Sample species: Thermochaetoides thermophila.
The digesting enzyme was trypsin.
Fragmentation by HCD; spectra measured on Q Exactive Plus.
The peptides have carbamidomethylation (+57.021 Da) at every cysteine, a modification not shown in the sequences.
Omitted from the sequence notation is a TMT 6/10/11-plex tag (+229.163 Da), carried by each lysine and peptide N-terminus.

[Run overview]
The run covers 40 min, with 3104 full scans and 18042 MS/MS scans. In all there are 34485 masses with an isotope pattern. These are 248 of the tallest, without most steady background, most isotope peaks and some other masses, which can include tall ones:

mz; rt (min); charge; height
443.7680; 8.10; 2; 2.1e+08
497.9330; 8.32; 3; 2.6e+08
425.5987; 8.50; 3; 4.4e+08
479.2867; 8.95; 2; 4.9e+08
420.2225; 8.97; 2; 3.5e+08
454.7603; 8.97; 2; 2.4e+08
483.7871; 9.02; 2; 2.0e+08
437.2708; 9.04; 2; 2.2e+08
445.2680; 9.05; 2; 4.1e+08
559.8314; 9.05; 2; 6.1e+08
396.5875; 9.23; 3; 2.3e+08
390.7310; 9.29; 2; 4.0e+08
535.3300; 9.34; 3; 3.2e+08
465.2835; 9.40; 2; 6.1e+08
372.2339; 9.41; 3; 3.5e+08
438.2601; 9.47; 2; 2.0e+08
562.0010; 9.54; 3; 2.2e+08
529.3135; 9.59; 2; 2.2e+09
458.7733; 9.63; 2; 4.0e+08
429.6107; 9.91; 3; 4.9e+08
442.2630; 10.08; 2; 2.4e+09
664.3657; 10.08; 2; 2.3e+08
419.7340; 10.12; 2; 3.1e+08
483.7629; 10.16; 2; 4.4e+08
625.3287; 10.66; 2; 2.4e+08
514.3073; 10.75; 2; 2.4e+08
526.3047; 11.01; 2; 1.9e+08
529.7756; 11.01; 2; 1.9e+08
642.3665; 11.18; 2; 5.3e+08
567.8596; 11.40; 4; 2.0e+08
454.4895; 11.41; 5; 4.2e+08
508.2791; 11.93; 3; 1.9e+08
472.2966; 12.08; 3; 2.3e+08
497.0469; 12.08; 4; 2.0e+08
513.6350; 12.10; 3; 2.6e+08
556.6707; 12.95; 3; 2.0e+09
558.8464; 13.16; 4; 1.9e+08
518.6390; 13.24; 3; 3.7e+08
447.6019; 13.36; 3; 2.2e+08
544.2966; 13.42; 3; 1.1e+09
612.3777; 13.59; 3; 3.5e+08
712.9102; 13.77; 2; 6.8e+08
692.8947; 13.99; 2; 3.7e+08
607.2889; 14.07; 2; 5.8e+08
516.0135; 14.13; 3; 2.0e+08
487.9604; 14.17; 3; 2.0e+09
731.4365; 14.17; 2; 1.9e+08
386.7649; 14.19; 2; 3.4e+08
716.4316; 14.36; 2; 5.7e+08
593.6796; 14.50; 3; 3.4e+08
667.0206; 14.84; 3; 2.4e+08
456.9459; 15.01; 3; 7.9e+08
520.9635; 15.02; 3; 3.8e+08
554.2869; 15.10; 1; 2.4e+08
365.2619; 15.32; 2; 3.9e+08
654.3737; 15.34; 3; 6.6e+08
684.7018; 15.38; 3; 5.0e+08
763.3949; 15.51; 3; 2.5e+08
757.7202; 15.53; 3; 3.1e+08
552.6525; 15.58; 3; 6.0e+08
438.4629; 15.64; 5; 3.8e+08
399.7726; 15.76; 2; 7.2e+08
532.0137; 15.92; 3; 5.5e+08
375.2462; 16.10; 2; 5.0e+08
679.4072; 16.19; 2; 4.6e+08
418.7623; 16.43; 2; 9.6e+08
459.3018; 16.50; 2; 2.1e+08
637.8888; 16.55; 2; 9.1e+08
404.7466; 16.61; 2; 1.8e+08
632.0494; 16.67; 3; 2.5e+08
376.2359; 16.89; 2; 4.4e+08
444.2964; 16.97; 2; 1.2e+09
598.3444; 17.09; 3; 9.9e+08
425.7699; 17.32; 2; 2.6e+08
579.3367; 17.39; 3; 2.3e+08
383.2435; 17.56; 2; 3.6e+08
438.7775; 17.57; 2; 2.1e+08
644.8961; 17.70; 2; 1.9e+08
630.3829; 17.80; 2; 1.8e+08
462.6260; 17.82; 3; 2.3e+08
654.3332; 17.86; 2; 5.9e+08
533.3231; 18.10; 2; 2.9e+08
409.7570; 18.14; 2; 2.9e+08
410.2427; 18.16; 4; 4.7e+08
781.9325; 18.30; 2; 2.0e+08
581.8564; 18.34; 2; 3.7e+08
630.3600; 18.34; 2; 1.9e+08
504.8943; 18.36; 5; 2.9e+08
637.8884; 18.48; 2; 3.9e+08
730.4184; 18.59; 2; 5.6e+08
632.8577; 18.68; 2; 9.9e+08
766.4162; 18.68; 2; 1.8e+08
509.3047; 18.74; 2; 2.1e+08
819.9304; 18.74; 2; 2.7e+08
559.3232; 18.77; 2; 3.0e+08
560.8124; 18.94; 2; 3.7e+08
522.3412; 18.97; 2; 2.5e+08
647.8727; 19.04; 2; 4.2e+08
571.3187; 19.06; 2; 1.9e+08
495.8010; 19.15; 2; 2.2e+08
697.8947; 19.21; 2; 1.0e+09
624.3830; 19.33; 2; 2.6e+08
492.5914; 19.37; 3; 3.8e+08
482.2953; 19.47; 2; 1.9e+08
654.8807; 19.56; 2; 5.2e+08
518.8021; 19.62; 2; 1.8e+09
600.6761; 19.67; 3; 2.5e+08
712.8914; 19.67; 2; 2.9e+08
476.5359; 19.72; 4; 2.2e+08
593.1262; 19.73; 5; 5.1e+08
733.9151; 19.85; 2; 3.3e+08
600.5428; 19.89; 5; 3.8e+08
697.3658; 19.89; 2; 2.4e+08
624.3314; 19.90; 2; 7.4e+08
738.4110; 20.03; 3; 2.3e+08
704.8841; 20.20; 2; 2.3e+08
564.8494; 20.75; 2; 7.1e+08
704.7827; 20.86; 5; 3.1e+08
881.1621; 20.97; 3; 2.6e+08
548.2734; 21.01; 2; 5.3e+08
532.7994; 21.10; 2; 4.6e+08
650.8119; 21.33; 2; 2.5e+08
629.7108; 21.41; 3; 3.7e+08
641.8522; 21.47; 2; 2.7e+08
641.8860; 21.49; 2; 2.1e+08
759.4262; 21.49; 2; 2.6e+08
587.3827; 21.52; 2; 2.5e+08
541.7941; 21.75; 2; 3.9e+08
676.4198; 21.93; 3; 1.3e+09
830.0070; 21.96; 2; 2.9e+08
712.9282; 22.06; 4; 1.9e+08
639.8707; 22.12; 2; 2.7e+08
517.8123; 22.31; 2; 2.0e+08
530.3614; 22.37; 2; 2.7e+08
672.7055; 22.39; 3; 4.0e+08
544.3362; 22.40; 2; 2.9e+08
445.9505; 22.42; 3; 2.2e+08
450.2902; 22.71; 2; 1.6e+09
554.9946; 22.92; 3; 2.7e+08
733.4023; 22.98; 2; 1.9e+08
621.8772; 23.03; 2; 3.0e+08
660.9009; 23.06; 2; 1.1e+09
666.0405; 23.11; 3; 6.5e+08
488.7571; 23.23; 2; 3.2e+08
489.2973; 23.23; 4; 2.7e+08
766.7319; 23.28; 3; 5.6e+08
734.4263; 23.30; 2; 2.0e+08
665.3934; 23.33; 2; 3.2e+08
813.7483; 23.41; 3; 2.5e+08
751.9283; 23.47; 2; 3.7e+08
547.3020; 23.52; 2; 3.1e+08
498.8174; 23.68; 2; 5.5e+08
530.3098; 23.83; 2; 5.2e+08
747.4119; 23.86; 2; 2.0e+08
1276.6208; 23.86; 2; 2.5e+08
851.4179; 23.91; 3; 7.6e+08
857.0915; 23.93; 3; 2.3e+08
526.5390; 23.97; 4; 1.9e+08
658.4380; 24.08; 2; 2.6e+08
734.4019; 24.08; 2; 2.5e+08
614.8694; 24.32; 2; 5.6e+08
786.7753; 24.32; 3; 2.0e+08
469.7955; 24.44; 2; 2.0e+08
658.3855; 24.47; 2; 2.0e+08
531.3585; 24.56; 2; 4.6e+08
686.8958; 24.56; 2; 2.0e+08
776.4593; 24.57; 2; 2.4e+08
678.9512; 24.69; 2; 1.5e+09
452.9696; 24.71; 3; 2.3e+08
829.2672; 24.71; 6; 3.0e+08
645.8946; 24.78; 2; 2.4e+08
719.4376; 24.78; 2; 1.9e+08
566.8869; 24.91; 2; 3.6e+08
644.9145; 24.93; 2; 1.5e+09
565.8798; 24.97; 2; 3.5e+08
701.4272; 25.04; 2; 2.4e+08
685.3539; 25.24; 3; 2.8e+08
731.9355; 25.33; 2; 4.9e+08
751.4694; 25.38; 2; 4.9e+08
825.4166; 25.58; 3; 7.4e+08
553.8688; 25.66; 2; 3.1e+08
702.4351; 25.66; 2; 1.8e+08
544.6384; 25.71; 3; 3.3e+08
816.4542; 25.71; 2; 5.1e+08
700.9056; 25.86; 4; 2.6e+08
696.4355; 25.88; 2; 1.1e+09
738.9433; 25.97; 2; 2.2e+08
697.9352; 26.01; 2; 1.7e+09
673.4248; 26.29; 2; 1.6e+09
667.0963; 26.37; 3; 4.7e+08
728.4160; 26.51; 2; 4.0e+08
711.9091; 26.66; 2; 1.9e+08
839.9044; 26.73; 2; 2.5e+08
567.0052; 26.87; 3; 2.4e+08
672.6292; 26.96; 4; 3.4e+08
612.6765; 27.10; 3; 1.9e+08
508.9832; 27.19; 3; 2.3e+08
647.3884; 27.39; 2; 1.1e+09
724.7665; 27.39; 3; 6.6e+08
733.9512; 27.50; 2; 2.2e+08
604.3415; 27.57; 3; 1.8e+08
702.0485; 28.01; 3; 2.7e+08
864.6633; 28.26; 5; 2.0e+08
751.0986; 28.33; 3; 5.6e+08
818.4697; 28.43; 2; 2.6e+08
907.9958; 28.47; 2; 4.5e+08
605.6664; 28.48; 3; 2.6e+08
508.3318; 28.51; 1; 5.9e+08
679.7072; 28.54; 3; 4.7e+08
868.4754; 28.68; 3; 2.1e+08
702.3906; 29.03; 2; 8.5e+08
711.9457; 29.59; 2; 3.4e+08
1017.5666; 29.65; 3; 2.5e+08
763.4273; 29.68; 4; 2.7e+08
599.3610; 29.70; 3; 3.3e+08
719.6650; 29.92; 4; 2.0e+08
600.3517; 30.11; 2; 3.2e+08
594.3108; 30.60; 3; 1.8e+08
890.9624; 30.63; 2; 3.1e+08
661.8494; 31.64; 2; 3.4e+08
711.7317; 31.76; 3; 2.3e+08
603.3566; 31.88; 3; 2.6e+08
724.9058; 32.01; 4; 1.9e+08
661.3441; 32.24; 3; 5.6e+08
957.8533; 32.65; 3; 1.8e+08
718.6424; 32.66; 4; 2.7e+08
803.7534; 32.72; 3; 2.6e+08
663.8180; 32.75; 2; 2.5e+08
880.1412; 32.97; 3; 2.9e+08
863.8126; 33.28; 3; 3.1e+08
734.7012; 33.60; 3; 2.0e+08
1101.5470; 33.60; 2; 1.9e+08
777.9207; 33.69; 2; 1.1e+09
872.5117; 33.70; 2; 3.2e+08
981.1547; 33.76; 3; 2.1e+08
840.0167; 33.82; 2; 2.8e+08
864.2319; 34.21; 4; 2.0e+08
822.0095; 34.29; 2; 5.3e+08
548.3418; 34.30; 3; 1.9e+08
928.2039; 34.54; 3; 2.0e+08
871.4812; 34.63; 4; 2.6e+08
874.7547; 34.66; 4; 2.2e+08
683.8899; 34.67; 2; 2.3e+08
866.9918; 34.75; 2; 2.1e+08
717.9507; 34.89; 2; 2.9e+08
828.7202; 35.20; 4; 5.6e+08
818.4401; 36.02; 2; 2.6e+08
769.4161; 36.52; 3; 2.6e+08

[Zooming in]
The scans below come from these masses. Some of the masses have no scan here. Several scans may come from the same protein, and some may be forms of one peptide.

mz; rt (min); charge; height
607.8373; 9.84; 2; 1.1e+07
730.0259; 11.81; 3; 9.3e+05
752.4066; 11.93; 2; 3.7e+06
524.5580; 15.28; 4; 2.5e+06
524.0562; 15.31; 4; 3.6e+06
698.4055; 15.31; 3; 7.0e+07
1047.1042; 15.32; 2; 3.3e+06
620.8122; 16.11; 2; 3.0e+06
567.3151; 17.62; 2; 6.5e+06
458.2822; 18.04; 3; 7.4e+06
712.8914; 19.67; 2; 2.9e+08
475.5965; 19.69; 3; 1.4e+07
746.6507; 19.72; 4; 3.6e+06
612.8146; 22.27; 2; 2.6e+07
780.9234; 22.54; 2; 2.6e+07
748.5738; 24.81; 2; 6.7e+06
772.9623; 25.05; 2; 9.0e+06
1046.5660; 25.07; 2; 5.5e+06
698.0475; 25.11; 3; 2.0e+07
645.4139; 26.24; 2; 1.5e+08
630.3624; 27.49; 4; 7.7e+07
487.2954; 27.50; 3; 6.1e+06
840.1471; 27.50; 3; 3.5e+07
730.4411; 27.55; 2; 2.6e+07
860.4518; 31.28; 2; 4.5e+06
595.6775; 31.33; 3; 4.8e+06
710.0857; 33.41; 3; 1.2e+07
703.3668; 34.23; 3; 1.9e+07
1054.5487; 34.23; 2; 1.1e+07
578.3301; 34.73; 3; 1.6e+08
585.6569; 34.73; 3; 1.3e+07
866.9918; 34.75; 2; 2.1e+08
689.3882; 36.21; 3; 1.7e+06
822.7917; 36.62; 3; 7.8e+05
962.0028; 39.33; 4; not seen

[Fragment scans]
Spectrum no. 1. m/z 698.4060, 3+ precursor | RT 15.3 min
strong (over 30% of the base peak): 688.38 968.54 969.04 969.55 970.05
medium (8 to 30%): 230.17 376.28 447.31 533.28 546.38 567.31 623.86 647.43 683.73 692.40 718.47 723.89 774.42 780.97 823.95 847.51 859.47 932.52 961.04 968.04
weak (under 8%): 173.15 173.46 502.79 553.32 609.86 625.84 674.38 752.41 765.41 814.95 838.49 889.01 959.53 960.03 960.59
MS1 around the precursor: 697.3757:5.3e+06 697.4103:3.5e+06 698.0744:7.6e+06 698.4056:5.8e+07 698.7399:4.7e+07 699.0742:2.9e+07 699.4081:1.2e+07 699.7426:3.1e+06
Best match: STDNKEIEATVAK (0.99)
Identified fragments:
230.17 tag ion
376.28 y1+
447.31 y2+
502.79 b5++
533.28 b3+
546.38 y3+
567.31 b6++
623.86 b7++
647.43 y4+
688.38 b8++
692.40 precursor-H2O+++
718.47 y5+
723.89 b9++
765.41 b10-H2O++
774.42 b10++
780.97 y10++
814.95 b11-H2O++
823.95 b11++
838.49 y11++
847.51 y6+
859.47 b12++
889.01 y12++
960.59 y7+

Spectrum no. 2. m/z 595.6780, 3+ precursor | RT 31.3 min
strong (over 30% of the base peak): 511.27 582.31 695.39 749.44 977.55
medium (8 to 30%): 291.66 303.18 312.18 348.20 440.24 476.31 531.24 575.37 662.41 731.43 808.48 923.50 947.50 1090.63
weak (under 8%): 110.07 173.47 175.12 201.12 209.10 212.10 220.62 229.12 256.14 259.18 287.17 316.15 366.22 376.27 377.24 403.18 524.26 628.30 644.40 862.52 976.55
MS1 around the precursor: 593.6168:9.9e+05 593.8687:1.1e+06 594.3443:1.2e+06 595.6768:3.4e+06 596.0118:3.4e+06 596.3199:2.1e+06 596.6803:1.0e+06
Best match: FVVSSLDIIAAHAGR (0.99)
Identified fragments:
110.07 imm(H)
175.12 y1+
201.12 SL internal
209.10 AH internal
220.62 y4++
229.12 LD internal
256.14 y5++
291.66 y6++
303.18 y3+
316.15 SLD internal
348.20 y7++
377.24 b1+
403.18 SSLD internal
440.24 y4+
476.31 b2+
511.27 y5+
575.37 b3+
582.31 y6+
644.40 b4-H2O+
662.41 b4+
695.39 y7+
731.43 b5-H2O+
749.44 b5+
808.48 y8+
862.52 b6+
923.50 y9+
977.55 b7+
1090.63 b8+

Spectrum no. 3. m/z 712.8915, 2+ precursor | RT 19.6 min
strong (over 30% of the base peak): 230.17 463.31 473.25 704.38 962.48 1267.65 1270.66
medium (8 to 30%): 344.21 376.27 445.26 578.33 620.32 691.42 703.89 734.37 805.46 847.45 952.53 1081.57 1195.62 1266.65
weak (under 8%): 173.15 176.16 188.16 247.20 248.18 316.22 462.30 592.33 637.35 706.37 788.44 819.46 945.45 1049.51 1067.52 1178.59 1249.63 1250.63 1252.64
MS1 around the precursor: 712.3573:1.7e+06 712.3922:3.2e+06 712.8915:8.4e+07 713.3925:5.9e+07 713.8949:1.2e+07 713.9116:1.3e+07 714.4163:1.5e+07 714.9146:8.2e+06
Best match: NEFNLDSK (0.99)
Identified fragments:
230.17 tag ion
316.22 a1+
344.21 b1+
376.27 y1+
445.26 a2+
463.31 y2+
473.25 b2+
578.33 y3+
592.33 a3+
620.32 b3+
691.42 y4+
703.89 precursor-H2O++
704.38 precursor-NH3++
706.37 a4+
734.37 b4+
788.44 y5-NH3+
805.46 y5+
819.46 a5+
847.45 b5+
945.45 b6-NH3+
952.53 y6+
962.48 b6+
1049.51 b7+
1081.57 y7+

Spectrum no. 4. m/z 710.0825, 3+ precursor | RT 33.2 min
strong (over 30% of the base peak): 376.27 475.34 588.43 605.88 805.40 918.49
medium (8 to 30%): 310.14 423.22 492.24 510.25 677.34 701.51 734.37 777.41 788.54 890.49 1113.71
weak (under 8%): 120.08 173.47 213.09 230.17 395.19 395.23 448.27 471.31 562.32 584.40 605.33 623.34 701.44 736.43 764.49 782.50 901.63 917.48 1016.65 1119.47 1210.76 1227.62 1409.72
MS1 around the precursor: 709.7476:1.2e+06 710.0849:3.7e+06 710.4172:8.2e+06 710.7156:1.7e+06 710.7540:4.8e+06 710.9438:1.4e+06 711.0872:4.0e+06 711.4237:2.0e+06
Best match: FANN(deam)GALPPDLSLIVK (0.99)
Identified fragments:
120.08 imm(F)
213.09 PD internal
230.17 tag ion
310.14 PPD internal
376.27 y1+
423.22 LPPD internal
448.27 b2+
475.34 y2+
510.25 PPDLS internal
562.32 b3+
588.43 y3+
605.88 y9++
623.34 PPDLSL internal
677.34 b4+
701.51 y4+
734.37 b5+
777.41 a6+
788.54 y5+
805.40 b6+
890.49 a7+
901.63 y6+
918.49 b7+
1016.65 y7+
1113.71 y8+
1210.76 y9+
1227.62 b10+
1409.72 b12-H2O+

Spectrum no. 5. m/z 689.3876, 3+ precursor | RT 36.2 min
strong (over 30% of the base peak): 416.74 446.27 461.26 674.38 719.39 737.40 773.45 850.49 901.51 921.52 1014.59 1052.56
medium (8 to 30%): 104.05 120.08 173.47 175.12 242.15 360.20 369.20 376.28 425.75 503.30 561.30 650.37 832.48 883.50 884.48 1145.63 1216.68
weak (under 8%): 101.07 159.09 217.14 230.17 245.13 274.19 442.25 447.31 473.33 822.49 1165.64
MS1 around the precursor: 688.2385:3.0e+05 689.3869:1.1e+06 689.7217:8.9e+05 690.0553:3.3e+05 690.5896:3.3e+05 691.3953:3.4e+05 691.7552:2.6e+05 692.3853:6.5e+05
Best match: TATFSIAMLQVIDTAVR (0.99)
Identified fragments:
101.07 imm(Q)
104.05 imm(M)
120.08 imm(F)
175.12 y1+
217.14 ML-CO internal
230.17 tag ion
242.15 LQ internal
245.13 ML internal
274.19 y2+
442.25 y8-H2O++
446.27 y4+
503.30 b3+
561.30 y5+
650.37 b4+
674.38 y6+
719.39 b5-H2O+
737.40 b5+
773.45 y7+
822.49 a6+
832.48 b6-H2O+
850.49 b6+
883.50 y8-H2O+
884.48 y8-NH3+
901.51 y8+
921.52 b7+
1014.59 y9+
1052.56 b8+
1145.63 y10+
1165.64 b9+
1216.68 y11+

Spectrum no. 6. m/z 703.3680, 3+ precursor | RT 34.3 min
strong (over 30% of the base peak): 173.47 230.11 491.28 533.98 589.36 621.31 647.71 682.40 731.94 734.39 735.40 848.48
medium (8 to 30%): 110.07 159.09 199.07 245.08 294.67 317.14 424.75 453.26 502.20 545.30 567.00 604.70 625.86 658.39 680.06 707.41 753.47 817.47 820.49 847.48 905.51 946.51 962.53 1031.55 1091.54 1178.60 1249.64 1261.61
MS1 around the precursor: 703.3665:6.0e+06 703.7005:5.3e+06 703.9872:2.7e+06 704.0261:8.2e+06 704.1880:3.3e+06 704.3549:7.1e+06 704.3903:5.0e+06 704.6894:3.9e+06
Best match: M(ox)LVLDEADELLNQGFR (0.90)
Identified fragments:
589.36 b3+
621.31 y5+
734.39 y6+
753.47 b5-CH4SO+
817.47 b5+
847.48 y7+
946.51 b6+
1091.54 y9+
1261.61 b9+

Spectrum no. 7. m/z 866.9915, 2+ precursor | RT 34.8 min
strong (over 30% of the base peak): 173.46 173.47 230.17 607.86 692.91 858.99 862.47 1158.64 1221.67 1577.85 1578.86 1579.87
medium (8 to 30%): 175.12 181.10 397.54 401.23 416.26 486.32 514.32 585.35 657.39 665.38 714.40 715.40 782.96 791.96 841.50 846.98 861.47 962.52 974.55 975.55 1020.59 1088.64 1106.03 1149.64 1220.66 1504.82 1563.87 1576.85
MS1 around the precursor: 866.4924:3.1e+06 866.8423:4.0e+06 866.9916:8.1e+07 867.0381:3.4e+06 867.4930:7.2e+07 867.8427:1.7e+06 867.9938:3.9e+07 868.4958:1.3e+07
Best match: GNIAEFLLTEGLAR (0.99)
Identified fragments:
175.12 y1+
230.17 tag ion
401.23 b2+
416.26 y4+
486.32 a3+
514.32 b3+
585.35 b4+
714.40 b5+
861.47 b6+
974.55 b7+

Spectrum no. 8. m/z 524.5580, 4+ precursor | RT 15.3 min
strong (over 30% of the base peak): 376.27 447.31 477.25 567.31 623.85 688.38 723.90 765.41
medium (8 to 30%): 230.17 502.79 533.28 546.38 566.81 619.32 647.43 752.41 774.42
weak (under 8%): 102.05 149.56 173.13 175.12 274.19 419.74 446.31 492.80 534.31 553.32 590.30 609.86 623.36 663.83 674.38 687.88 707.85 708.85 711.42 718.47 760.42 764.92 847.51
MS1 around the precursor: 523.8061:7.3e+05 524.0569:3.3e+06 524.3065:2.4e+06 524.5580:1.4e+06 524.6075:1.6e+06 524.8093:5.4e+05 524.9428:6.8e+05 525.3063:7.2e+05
Best match: STDNKEIEATVAK selected as M+2 (0.99)
Identified fragments:
102.05 imm(E)
230.17 tag ion
376.27 y1+
447.31 y2+
502.79 b5++
533.28 b3+
546.38 y3+
567.31 b6++
623.85 b7++
647.43 y4+
688.38 b8++
718.47 y5+
723.90 b9++
765.41 b10-H2O++
774.42 b10++
847.51 y6+

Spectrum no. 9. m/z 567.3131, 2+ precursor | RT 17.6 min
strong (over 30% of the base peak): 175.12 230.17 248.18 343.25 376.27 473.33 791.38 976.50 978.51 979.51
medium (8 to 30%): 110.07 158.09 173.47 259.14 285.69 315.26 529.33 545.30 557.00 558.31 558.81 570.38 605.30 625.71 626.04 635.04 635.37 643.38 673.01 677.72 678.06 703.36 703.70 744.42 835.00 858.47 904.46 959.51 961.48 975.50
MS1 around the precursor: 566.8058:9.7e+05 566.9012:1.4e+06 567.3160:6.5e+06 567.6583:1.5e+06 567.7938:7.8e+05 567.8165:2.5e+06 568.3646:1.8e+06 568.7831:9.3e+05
Best match: IWNTNTR (0.99)
Identified fragments:
158.09 y1-NH3+
175.12 y1+
230.17 tag ion
259.14 y2-NH3+
315.26 a1+
343.25 b1+
529.33 b2+
558.31 precursor-H2O++
558.81 precursor-NH3++
605.30 y5+
643.38 b3+
744.42 b4+
791.38 y6+
858.47 b5+
959.51 b6+

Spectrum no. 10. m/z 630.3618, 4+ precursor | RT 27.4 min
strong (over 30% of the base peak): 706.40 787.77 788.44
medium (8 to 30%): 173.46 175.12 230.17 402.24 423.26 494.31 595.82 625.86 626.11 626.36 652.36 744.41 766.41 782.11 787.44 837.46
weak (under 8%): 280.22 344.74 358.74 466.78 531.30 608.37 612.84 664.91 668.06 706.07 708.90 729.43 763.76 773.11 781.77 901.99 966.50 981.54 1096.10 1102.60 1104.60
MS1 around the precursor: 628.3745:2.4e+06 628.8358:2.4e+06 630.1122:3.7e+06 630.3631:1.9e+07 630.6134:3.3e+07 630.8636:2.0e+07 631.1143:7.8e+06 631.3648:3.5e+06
Best match: KEESEEILDKIDNLR (0.99)
Identified fragments:
175.12 y1+
230.17 tag ion
358.74 b2++
402.24 y3+
423.26 b3++
466.78 b4++
494.31 y6++
531.30 b5++
595.82 b6++
608.37 y8++
625.86 precursor-H2O++++
626.11 precursor-NH3++++
626.36 precursor-NH3++++ isotope
652.36 b7++
664.91 y9++
668.06 b11+++
706.40 b12+++
708.90 b8++
729.43 y10++
744.41 b13+++
766.41 b9++
782.11 b14+++
837.46 y12++
901.99 y13++
966.50 y14++

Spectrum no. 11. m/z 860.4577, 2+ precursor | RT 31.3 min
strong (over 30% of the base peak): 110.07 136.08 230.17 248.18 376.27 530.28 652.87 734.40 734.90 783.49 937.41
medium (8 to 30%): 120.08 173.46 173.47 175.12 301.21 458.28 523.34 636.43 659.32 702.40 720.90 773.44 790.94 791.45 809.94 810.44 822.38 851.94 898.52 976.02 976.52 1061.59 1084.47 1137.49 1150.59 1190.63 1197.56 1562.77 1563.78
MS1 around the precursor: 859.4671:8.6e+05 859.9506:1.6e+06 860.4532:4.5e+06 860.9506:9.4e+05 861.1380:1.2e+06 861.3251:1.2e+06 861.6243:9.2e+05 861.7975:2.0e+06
Best match: ANDEYDFLFK (0.90)
Identified fragments:
120.08 imm(F)
136.08 imm(Y)
230.17 tag ion
301.21 b1+
376.27 y1+
523.34 y2+
530.28 b3+
636.43 y3+
659.32 b4+
783.49 y4+
822.38 b5+
851.94 precursor-NH3++
898.52 y5+
937.41 b6+
1061.59 y6+
1084.47 b7+
1190.63 y7+
1197.56 b8+

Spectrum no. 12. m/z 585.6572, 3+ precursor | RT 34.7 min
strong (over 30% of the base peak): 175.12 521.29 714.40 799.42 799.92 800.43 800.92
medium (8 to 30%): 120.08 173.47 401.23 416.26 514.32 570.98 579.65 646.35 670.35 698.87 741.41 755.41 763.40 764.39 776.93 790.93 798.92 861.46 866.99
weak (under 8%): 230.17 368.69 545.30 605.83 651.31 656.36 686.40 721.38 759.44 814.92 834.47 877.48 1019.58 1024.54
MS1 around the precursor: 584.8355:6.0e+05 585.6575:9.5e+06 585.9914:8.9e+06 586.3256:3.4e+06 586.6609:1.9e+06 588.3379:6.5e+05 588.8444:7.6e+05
Best match: unknown

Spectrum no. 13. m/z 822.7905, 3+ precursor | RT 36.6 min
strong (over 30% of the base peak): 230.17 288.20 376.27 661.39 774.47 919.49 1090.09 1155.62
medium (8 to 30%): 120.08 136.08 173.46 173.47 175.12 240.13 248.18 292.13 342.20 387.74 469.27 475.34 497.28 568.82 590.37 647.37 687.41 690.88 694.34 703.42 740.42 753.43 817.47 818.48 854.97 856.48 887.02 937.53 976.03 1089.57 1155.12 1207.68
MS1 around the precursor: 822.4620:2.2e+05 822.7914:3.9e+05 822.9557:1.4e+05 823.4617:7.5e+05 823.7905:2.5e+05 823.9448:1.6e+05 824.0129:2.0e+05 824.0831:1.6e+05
Best match: FMADKLESVTQELLDLR (0.99)
Identified fragments:
120.08 imm(F)
175.12 y1+
230.17 tag ion
288.20 y2+
342.20 LLD internal
647.37 b7++
690.88 b8++
694.34 b4+
740.42 b9++
854.97 b11++
887.02 y13++
919.49 b12++
976.03 b13++
1090.09 b15++

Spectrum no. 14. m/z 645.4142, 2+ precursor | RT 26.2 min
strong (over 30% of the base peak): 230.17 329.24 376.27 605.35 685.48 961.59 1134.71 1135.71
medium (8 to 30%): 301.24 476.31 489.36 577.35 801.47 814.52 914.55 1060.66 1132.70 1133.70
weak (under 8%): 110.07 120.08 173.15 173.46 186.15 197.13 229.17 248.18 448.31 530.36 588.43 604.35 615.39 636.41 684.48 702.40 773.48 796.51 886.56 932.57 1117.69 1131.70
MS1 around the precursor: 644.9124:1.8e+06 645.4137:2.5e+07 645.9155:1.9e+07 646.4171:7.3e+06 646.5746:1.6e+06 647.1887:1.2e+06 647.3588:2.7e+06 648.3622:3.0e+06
Best match: VFEPVLK (0.99)
Identified fragments:
120.08 imm(F)
197.13 PV internal
230.17 tag ion
301.24 a1+
329.24 b1+
376.27 y1+
448.31 a2+
476.31 b2+
489.36 y2+
577.35 a3+
588.43 y3+
605.35 b3+
636.41 precursor-H2O++
685.48 y4+
702.40 b4+
773.48 a5+
796.51 y5-H2O+
801.47 b5+
814.52 y5+
886.56 a6+
914.55 b6+
961.59 y6+

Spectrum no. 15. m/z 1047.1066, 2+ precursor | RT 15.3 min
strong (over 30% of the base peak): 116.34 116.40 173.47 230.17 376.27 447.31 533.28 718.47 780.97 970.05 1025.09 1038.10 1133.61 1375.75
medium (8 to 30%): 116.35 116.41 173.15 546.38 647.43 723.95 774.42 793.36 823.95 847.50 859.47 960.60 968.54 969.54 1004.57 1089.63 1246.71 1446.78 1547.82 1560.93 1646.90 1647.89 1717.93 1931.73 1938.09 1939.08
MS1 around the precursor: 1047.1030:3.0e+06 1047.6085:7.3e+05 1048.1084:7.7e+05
The same neutral mass as scan 1, in a different charge state and at about the same time. Shared peaks include that scan's y1+, y2+, y3+, y4+, y5+, y6+, y7+ and y10++.
Best match: STDNKEIEATVAK (0.99)
Identified fragments:
230.17 tag ion
376.27 y1+
447.31 y2+
533.28 b3+
546.38 y3+
647.43 y4+
718.47 y5+
723.95 y9++
774.42 b10++
780.97 y10++
823.95 b11++
847.50 y6+
859.47 b12++
960.60 y7+
1004.57 b5+
1038.10 precursor-H2O++
1089.63 y8+
1133.61 b6+
1246.71 b7+
1375.75 b8+
1446.78 b9+
1547.82 b10+
1560.93 y10+
1646.90 b11+
1647.89 b11+ isotope
1717.93 b12+

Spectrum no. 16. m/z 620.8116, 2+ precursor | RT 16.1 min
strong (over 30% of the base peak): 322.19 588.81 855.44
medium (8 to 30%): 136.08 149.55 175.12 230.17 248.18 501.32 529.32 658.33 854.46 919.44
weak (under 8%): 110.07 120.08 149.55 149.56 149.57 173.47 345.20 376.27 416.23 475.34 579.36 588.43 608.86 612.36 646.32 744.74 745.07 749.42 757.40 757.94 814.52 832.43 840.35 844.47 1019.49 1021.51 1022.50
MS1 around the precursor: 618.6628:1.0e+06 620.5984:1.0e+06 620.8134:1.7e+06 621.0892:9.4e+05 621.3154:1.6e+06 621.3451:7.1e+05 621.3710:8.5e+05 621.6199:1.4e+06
Best match: DAIM(ox)QDFR (0.99)
Identified fragments:
120.08 imm(F)
175.12 y1+
230.17 tag ion
322.19 y2+
345.20 b1+
416.23 b2+
501.32 a3+
529.32 b3+
588.81 precursor-CH4SO++
612.36 b4-CH4SO+
832.43 y7-CH4SO+
855.44 b6-CH4SO+
919.44 b6+

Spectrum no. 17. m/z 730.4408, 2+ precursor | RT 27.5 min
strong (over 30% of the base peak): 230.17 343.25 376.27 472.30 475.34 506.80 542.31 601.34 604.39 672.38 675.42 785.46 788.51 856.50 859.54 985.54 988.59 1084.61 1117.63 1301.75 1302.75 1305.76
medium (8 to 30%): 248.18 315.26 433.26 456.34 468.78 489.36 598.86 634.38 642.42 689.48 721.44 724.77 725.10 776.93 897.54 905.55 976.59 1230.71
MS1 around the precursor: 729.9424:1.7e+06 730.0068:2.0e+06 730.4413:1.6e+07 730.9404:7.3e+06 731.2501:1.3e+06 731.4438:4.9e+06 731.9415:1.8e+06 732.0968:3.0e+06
Best match: LEEALAEVK (0.99)
Identified fragments:
230.17 tag ion
315.26 a1+
343.25 b1+
376.27 y1+
472.30 b2+
475.34 y2+
601.34 b3+
604.39 y3+
672.38 b4+
675.42 y4+
721.44 precursor-H2O++
785.46 b5+
788.51 y5+
856.50 b6+
859.54 y6+
985.54 b7+
988.59 y7+
1084.61 b8+
1117.63 y8+

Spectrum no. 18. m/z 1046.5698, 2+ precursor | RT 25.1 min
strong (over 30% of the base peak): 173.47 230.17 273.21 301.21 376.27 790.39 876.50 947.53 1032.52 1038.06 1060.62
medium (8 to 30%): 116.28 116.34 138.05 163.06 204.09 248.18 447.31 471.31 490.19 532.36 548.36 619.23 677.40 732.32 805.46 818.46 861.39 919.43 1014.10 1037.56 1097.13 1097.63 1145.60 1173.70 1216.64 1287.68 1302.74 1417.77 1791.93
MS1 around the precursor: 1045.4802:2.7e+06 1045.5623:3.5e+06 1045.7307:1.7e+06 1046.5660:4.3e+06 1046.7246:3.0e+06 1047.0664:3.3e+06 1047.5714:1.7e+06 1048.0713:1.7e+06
Best match: APNYDELLAAQETAK (0.99)
Identified fragments:
230.17 tag ion
273.21 a1+
301.21 b1+
376.27 y1+
447.31 y2+
490.19 PNYD internal
548.36 y3+
619.23 PNYDE internal
677.40 y4+
732.32 PNYDEL internal
790.39 b5+
805.46 y5+
876.50 y6+
919.43 b6+
947.53 y7+
1032.52 b7+
1037.56 precursor-H2O++
1038.06 precursor-NH3++
1060.62 y8+
1145.60 b8+
1173.70 y9+
1216.64 b9+
1287.68 b10+
1302.74 y10+
1417.77 y11+
1791.93 y14+

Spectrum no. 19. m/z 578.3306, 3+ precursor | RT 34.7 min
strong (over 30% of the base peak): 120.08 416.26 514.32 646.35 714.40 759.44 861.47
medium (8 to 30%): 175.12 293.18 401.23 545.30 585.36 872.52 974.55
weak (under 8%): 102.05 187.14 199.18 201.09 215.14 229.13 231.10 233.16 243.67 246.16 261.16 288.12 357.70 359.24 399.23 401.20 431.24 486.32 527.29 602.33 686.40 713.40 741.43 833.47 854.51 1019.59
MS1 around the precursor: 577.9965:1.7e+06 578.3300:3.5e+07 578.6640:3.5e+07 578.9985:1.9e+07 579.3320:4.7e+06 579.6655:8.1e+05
Same neutral mass as scan 7, in a different charge state and at about the same time. Shared peaks include scan 7's b2+, b3+, b4+, b5+, b6+, b7+, y1+ and y4+.
Best match: GNIAEFLLTEGLAR (0.99)
Identified fragments:
102.05 imm(E)
120.08 imm(F)
175.12 y1+
187.14 LT-CO internal
201.09 AE internal
215.14 LT internal
229.13 y2-NH3+
231.10 TE internal
233.16 FL-CO internal
246.16 y2+
261.16 FL internal
288.12 TEG internal
359.24 y3+
399.23 y4-NH3+
401.20 LTEG internal
401.23 b2+
416.26 y4+
486.32 a3+
514.32 b3+
527.29 y5-H2O+
545.30 y5+
585.36 b4+
646.35 y6+
686.40 a5+
714.40 b5+
741.43 y7-H2O+
759.44 y7+
833.47 a6+
854.51 y8-H2O+
861.47 b6+
872.52 y8+
974.55 b7+
1019.59 y9+

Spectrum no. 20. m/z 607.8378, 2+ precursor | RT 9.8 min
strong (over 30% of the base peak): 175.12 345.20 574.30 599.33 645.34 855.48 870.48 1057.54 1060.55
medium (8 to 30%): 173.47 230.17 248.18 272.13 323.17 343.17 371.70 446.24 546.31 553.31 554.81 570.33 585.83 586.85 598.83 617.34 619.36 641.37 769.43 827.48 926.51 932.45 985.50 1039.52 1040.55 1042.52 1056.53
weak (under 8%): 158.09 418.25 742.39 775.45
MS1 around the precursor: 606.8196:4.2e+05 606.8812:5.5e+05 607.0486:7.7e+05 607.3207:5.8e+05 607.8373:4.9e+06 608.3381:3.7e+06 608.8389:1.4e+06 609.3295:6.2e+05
Best match: DTQAPLANR (0.99)
Identified fragments:
158.09 y1-NH3+
175.12 y1+
230.17 tag ion
272.13 y2-NH3+
343.17 y3-NH3+
345.20 b1+
418.25 a2+
446.24 b2+
546.31 a3+
553.31 y5-NH3+
570.33 y5+
574.30 b3+
598.83 precursor-H2O++
599.33 precursor-NH3++
617.34 a4+
641.37 y6+
645.34 b4+
742.39 b5+
769.43 y7+
827.48 a6+
855.48 b6+
870.48 y8+
926.51 b7+
1040.55 b8+

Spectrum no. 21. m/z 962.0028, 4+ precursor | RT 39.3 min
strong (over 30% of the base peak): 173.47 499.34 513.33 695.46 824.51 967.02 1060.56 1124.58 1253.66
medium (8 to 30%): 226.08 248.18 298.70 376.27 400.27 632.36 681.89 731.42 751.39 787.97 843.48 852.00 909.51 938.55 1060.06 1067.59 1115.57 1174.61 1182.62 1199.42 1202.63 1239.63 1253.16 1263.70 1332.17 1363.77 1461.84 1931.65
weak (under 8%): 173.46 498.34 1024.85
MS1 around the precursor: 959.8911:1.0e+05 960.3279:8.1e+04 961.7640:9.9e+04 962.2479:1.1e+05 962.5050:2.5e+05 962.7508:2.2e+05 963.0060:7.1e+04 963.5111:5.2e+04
Best match: not identified

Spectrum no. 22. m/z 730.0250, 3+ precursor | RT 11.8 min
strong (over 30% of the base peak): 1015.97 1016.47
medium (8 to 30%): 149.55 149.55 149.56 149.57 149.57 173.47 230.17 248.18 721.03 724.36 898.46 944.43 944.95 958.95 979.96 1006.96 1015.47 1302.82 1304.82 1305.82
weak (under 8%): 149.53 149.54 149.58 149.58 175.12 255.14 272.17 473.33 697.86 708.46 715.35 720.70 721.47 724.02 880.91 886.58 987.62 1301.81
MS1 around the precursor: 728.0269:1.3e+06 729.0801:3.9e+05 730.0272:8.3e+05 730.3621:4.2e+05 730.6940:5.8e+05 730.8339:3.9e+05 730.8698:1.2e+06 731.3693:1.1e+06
Best match: unassigned

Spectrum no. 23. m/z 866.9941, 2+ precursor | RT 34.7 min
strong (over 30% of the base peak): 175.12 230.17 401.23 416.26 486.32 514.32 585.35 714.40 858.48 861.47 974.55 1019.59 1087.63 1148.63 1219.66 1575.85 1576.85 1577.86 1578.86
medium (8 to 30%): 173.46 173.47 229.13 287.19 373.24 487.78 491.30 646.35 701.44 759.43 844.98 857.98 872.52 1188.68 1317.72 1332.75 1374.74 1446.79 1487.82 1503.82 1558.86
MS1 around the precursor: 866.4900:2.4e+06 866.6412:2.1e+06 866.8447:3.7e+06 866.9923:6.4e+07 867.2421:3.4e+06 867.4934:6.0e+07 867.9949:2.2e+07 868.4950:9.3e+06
The same neutral mass as scan 19, in a different charge state and at about the same time. The peaks in common include that scan's b6+, b7+, y1+, y4+, y6+, y7+, y8+ and y9+.
Best match: GNIAEFLLTEGLAR (0.99)
Identified fragments:
175.12 y1+
229.13 y2-NH3+
230.17 tag ion
287.19 b1+
373.24 a2+
401.23 b2+
416.26 y4+
486.32 a3+
514.32 b3+
585.35 b4+
646.35 y6+
714.40 b5+
759.43 y7+
857.98 precursor-H2O++
858.48 precursor-NH3++
861.47 b6+
872.52 y8+
974.55 b7+
1019.59 y9+
1087.63 b8+
1148.63 y10+
1188.68 b9+
1219.66 y11+
1317.72 b10+
1332.75 y12+
1374.74 b11+
1446.79 y13+
1487.82 b12+
1558.86 b13+

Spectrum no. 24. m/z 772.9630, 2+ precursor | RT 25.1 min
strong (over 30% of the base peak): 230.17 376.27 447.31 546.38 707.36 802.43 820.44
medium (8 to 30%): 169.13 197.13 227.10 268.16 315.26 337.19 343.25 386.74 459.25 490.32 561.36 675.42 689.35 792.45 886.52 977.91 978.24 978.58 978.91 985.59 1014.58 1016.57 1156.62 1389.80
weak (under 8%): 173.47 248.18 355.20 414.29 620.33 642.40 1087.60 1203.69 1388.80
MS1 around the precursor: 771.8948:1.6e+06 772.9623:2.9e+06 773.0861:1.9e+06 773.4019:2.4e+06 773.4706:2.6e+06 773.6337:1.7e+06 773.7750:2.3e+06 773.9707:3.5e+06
Best match: AIAAGEWQIK (0.60); EAIVVGWGGAK (0.10)
Identified fragments for the first candidate:
230.17 tag ion
376.27 y1+
414.29 b2+

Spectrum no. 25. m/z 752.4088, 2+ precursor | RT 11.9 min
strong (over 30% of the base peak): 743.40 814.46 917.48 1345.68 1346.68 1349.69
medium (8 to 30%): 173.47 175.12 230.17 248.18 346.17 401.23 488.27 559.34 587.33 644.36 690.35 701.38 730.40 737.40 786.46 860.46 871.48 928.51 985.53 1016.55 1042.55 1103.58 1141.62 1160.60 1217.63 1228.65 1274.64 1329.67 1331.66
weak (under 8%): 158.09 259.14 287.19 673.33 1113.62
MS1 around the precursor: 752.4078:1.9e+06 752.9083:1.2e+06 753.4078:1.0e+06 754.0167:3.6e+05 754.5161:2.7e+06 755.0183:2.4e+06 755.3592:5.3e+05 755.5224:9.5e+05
Best match: GGGSVGGIGGGGVSTR (0.99)
Identified fragments:
158.09 y1-NH3+
175.12 y1+
230.17 tag ion
259.14 y2-NH3+
287.19 b1+
346.17 y3-NH3+
401.23 b3+
488.27 b4+
559.34 a5+
587.33 b5+
644.36 b6+
673.33 y8-NH3+
690.35 y8+
701.38 b7+
743.40 precursor-H2O++
786.46 a8+
814.46 b8+
860.46 y10+
871.48 b9+
917.48 y11+
928.51 b10+
985.53 b11+
1016.55 y12+
1042.55 b12+
1103.58 y13+
1113.62 a13+
1141.62 b13+
1160.60 y14+
1217.63 y15+
1228.65 b14+

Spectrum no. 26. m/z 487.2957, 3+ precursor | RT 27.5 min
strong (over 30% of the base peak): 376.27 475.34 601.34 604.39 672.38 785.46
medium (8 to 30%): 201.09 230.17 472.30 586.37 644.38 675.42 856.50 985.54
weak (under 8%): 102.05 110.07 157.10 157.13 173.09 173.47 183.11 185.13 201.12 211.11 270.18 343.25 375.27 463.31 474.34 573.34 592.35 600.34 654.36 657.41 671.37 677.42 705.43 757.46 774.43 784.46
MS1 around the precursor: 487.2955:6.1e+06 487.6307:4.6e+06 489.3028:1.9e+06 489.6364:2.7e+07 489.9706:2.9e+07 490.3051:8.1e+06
Same neutral mass as scan 17, in a different charge state and at about the same time. The peaks in common include that scan's b4+, b5+, b6+, b7+, y1+, y2+, y3+ and y4+.
Best match: LEEALAEVK (0.99)
Identified fragments:
102.05 imm(E)
157.13 AL-CO internal
173.09 EA-CO internal
185.13 AL internal
201.09 EA internal
230.17 tag ion
343.25 b1+
376.27 y1+
472.30 b2+
475.34 y2+
573.34 a3+
586.37 y3-H2O+
601.34 b3+
604.39 y3+
644.38 a4+
654.36 b4-H2O+
657.41 y4-H2O+
672.38 b4+
675.42 y4+
757.46 a5+
785.46 b5+
856.50 b6+
985.54 b7+

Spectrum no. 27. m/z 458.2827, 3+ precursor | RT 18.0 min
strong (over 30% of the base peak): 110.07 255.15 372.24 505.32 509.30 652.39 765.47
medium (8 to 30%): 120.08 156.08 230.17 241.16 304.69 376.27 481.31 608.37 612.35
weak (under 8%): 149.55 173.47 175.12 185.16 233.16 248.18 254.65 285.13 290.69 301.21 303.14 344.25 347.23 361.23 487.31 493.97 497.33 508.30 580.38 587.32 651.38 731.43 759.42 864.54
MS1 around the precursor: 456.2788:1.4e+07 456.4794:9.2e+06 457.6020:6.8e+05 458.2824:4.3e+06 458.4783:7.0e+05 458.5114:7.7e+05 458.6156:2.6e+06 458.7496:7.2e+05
Best match: AAHVLFEK (0.99)
Identified fragments:
110.07 imm(H)
120.08 imm(F)
230.17 tag ion
255.15 b3++
301.21 b1+
304.69 b4++
344.25 a2+
361.23 b5++
372.24 b2+
376.27 y1+
481.31 a3+
487.31 y2-H2O+
505.32 y2+
509.30 b3+
580.38 a4+
608.37 b4+
652.39 y3+
765.47 y4+
864.54 y5+

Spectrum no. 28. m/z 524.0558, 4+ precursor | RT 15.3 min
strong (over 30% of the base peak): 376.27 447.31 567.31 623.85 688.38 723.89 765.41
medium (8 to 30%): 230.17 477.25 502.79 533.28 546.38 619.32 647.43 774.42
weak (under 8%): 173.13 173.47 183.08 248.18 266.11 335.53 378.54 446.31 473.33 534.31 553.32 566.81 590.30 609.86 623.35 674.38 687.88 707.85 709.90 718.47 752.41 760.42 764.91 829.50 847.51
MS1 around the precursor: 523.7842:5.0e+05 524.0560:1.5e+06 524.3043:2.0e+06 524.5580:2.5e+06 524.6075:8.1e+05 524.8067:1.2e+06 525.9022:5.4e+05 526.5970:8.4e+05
Same neutral mass as scan 1, in a different charge state and at about the same time. Recurring here: scan 1's b9++, b10++, y1+, y2+, y3+, y4+, y5+ and y6+.
Best match: STDNKEIEATVAK (0.99)
Identified fragments:
230.17 tag ion
376.27 y1+
447.31 y2+
502.79 b5++
533.28 b3+
546.38 y3+
567.31 b6++
623.85 b7++
647.43 y4+
688.38 b8++
718.47 y5+
723.89 b9++
765.41 b10-H2O++
774.42 b10++
829.50 y6-H2O+
847.51 y6+

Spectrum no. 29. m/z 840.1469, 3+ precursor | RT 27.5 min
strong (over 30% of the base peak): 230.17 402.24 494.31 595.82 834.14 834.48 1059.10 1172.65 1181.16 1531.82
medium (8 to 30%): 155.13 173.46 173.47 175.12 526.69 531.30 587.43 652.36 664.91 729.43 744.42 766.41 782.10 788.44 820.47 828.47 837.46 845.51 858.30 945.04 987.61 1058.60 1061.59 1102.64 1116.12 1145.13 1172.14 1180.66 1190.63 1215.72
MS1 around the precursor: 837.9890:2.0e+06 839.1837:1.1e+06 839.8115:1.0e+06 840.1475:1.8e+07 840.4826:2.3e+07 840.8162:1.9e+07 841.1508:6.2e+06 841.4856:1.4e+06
Same neutral mass as scan 10, at another charge and at about the same time. Shared peaks include scan 10's b7++, b9++, y1+, y3+, y6++, y9++, y10++ and y12++.
Best match: KEESEEILDKIDNLR (0.99)
Identified fragments:
175.12 y1+
230.17 tag ion
402.24 y3+
494.31 y6++
531.30 b5++
587.43 b1+
595.82 b6++
652.36 b7++
664.91 y9++
729.43 y10++
766.41 b9++
834.14 precursor-H2O+++
834.48 precursor-NH3+++
837.46 y12++
845.51 b3+
945.04 b10++
987.61 y6+
1059.10 b12++
1061.59 b5+
1102.64 y7+
1116.12 b13++
1172.65 b14++
1190.63 b6+
1215.72 y8+
1531.82 b9+

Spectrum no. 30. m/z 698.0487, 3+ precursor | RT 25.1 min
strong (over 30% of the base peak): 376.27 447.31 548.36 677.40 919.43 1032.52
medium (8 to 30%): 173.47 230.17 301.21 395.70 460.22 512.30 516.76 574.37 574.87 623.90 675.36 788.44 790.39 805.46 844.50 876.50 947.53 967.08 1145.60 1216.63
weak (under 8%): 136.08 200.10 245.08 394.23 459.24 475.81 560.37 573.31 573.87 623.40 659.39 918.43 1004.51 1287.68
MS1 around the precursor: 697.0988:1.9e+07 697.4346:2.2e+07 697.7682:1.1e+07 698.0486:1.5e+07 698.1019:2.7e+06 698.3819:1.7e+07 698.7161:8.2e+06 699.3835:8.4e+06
Same neutral mass as scan 18, at another charge and at about the same time. Recurring here: that scan's b10+, y1+, y2+, y3+, y4+, y5+, y6+ and y7+.
Best match: APNYDELLAAQETAK (0.99)
Identified fragments:
136.08 imm(Y)
200.10 AQ internal
230.17 tag ion
245.08 DE internal
301.21 b1+
376.27 y1+
394.23 y5-H2O++
447.31 y2+
512.30 b3+
548.36 y3+
659.39 y4-H2O+
675.36 b4+
677.40 y4+
788.44 y5-NH3+
790.39 b5+
805.46 y5+
876.50 y6+
919.43 b6+
947.53 y7+
1032.52 b7+
1145.60 b8+
1216.63 b9+
1287.68 b10+

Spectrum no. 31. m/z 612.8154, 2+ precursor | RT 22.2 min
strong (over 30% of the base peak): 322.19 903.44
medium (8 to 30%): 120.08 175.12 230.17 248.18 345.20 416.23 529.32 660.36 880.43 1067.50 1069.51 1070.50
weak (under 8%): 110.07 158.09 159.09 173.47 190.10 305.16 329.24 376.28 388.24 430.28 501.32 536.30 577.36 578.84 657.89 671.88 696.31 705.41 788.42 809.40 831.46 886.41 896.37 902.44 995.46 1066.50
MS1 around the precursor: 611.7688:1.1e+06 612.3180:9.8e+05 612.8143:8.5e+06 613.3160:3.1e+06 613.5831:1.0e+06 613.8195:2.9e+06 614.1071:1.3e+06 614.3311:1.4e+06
Compared with scan 16, this peptide measures about 15.99 Da lighter. Shared peaks include that scan's b1+, b2+, b3+, y1+ and y2+. Moved by the same mass: scan 16's b6+ to 903.44.
Best match: DAIMQDFR (0.99)
Identified fragments:
120.08 imm(F)
158.09 y1-NH3+
175.12 y1+
230.17 tag ion
305.16 y2-NH3+
322.19 y2+
345.20 b1+
388.24 a2+
416.23 b2+
501.32 a3+
529.32 b3+
660.36 b4+
696.31 y5+
788.42 b5+
809.40 y6+
880.43 y7+
886.41 b6-NH3+
903.44 b6+

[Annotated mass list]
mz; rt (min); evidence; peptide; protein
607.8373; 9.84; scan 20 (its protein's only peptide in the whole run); DTQAPLANR; Endoplasmic reticulum junction formation protein lunapark (G0S0U8) (rests on one peptide)
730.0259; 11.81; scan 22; not assigned; -
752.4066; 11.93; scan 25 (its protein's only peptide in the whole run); GGGSVGGIGGGGVSTR; Uncharacterized protein (G0S987) (rests on one peptide)
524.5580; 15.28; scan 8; STDNKEIEATVAK selected as M+2; Probable endonuclease LCL3 (G0S1F7)
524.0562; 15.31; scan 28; STDNKEIEATVAK; Probable endonuclease LCL3 (G0S1F7)
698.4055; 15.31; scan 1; STDNKEIEATVAK; Probable endonuclease LCL3 (G0S1F7)
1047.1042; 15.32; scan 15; STDNKEIEATVAK; Probable endonuclease LCL3 (G0S1F7)
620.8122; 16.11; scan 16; DAIM(ox)QDFR; RNA helicase (G0S768)
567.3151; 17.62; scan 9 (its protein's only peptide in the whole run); IWNTNTR; Uncharacterized protein (G0S4H9) (rests on one peptide)
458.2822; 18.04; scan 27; AAHVLFEK; Putative kinesin family protein (G0RZW3)
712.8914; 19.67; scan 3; NEFNLDSK; Putative GTP-binding protein (G0RXZ2)
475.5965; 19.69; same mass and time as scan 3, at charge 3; NEFNLDSK; Putative GTP-binding protein (G0RXZ2)
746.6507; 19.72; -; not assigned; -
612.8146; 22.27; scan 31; DAIMQDFR; RNA helicase (G0S768)
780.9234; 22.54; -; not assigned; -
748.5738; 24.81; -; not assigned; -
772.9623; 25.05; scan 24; AIAAGEWQIK (uncertain); SEC7 domain-containing protein (G0S4X5), if the peptide is right
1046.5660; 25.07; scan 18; APNYDELLAAQETAK; Probable endonuclease LCL3 (G0S1F7)
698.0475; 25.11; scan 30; APNYDELLAAQETAK; Probable endonuclease LCL3 (G0S1F7)
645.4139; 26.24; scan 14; VFEPVLK; Probable endonuclease LCL3 (G0S1F7)
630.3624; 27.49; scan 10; KEESEEILDKIDNLR; Probable endonuclease LCL3 (G0S1F7)
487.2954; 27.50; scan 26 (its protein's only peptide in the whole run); LEEALAEVK; 3-dehydrosphinganine reductase (G0S4H2) (rests on one peptide)
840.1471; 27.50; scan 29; KEESEEILDKIDNLR; Probable endonuclease LCL3 (G0S1F7)
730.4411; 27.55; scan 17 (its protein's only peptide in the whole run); LEEALAEVK; 3-dehydrosphinganine reductase (G0S4H2) (rests on one peptide)
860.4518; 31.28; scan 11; ANDEYDFLFK; Putative GTP-binding protein (G0RXZ2)
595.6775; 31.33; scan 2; FVVSSLDIIAAHAGR; SEC7 domain-containing protein (G0S4X5)
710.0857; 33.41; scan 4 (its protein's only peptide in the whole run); FANN(deam)GALPPDLSLIVK; quinol--cytochrome-c reductase (G0SES2) (rests on one peptide)
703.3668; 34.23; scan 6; M(ox)LVLDEADELLNQGFR; RNA helicase (G0S768)
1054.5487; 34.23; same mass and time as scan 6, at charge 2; M(ox)LVLDEADELLNQGFR; RNA helicase (G0S768)
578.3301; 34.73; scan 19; GNIAEFLLTEGLAR; Probable endonuclease LCL3 (G0S1F7)
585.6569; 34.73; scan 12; not assigned; -
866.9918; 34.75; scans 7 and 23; GNIAEFLLTEGLAR; Probable endonuclease LCL3 (G0S1F7)
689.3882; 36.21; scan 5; TATFSIAMLQVIDTAVR; RNA helicase (G0S768)
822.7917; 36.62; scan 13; FMADKLESVTQELLDLR; Putative kinesin family protein (G0RZW3)
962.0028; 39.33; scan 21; not assigned; -

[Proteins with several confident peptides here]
- Scans 1, 7, 8, 10, 14, 15, 18, 19, 23, 28, 29 and 30: 5 peptides of Probable endonuclease LCL3 (CTHT_0013430, G0S1F7, Chaetomium thermophilum). These scans cover residues 112-126, 261-274, 312-324, 430-444 and 854-860 of its 885 residues.
- Scans 3 and 11: 2 peptides of Putative GTP-binding protein (CTHT_0004810, G0RXZ2, Chaetomium thermophilum). These scans cover residues 2-11 and 44-51 of its 224 residues.
- Scans 5, 6, 16 and 31: 3 peptides of RNA helicase (CTHT_0027620, G0S768, Chaetomium thermophilum). These scans cover residues 77-93, 171-186 and 305-312 of its 400 residues.
- Scans 13 and 27: 2 peptides of Putative kinesin family protein (CTHT_0004430, G0RZW3, Chaetomium thermophilum). These scans cover residues 175-182 and 816-832 of its 1851 residues.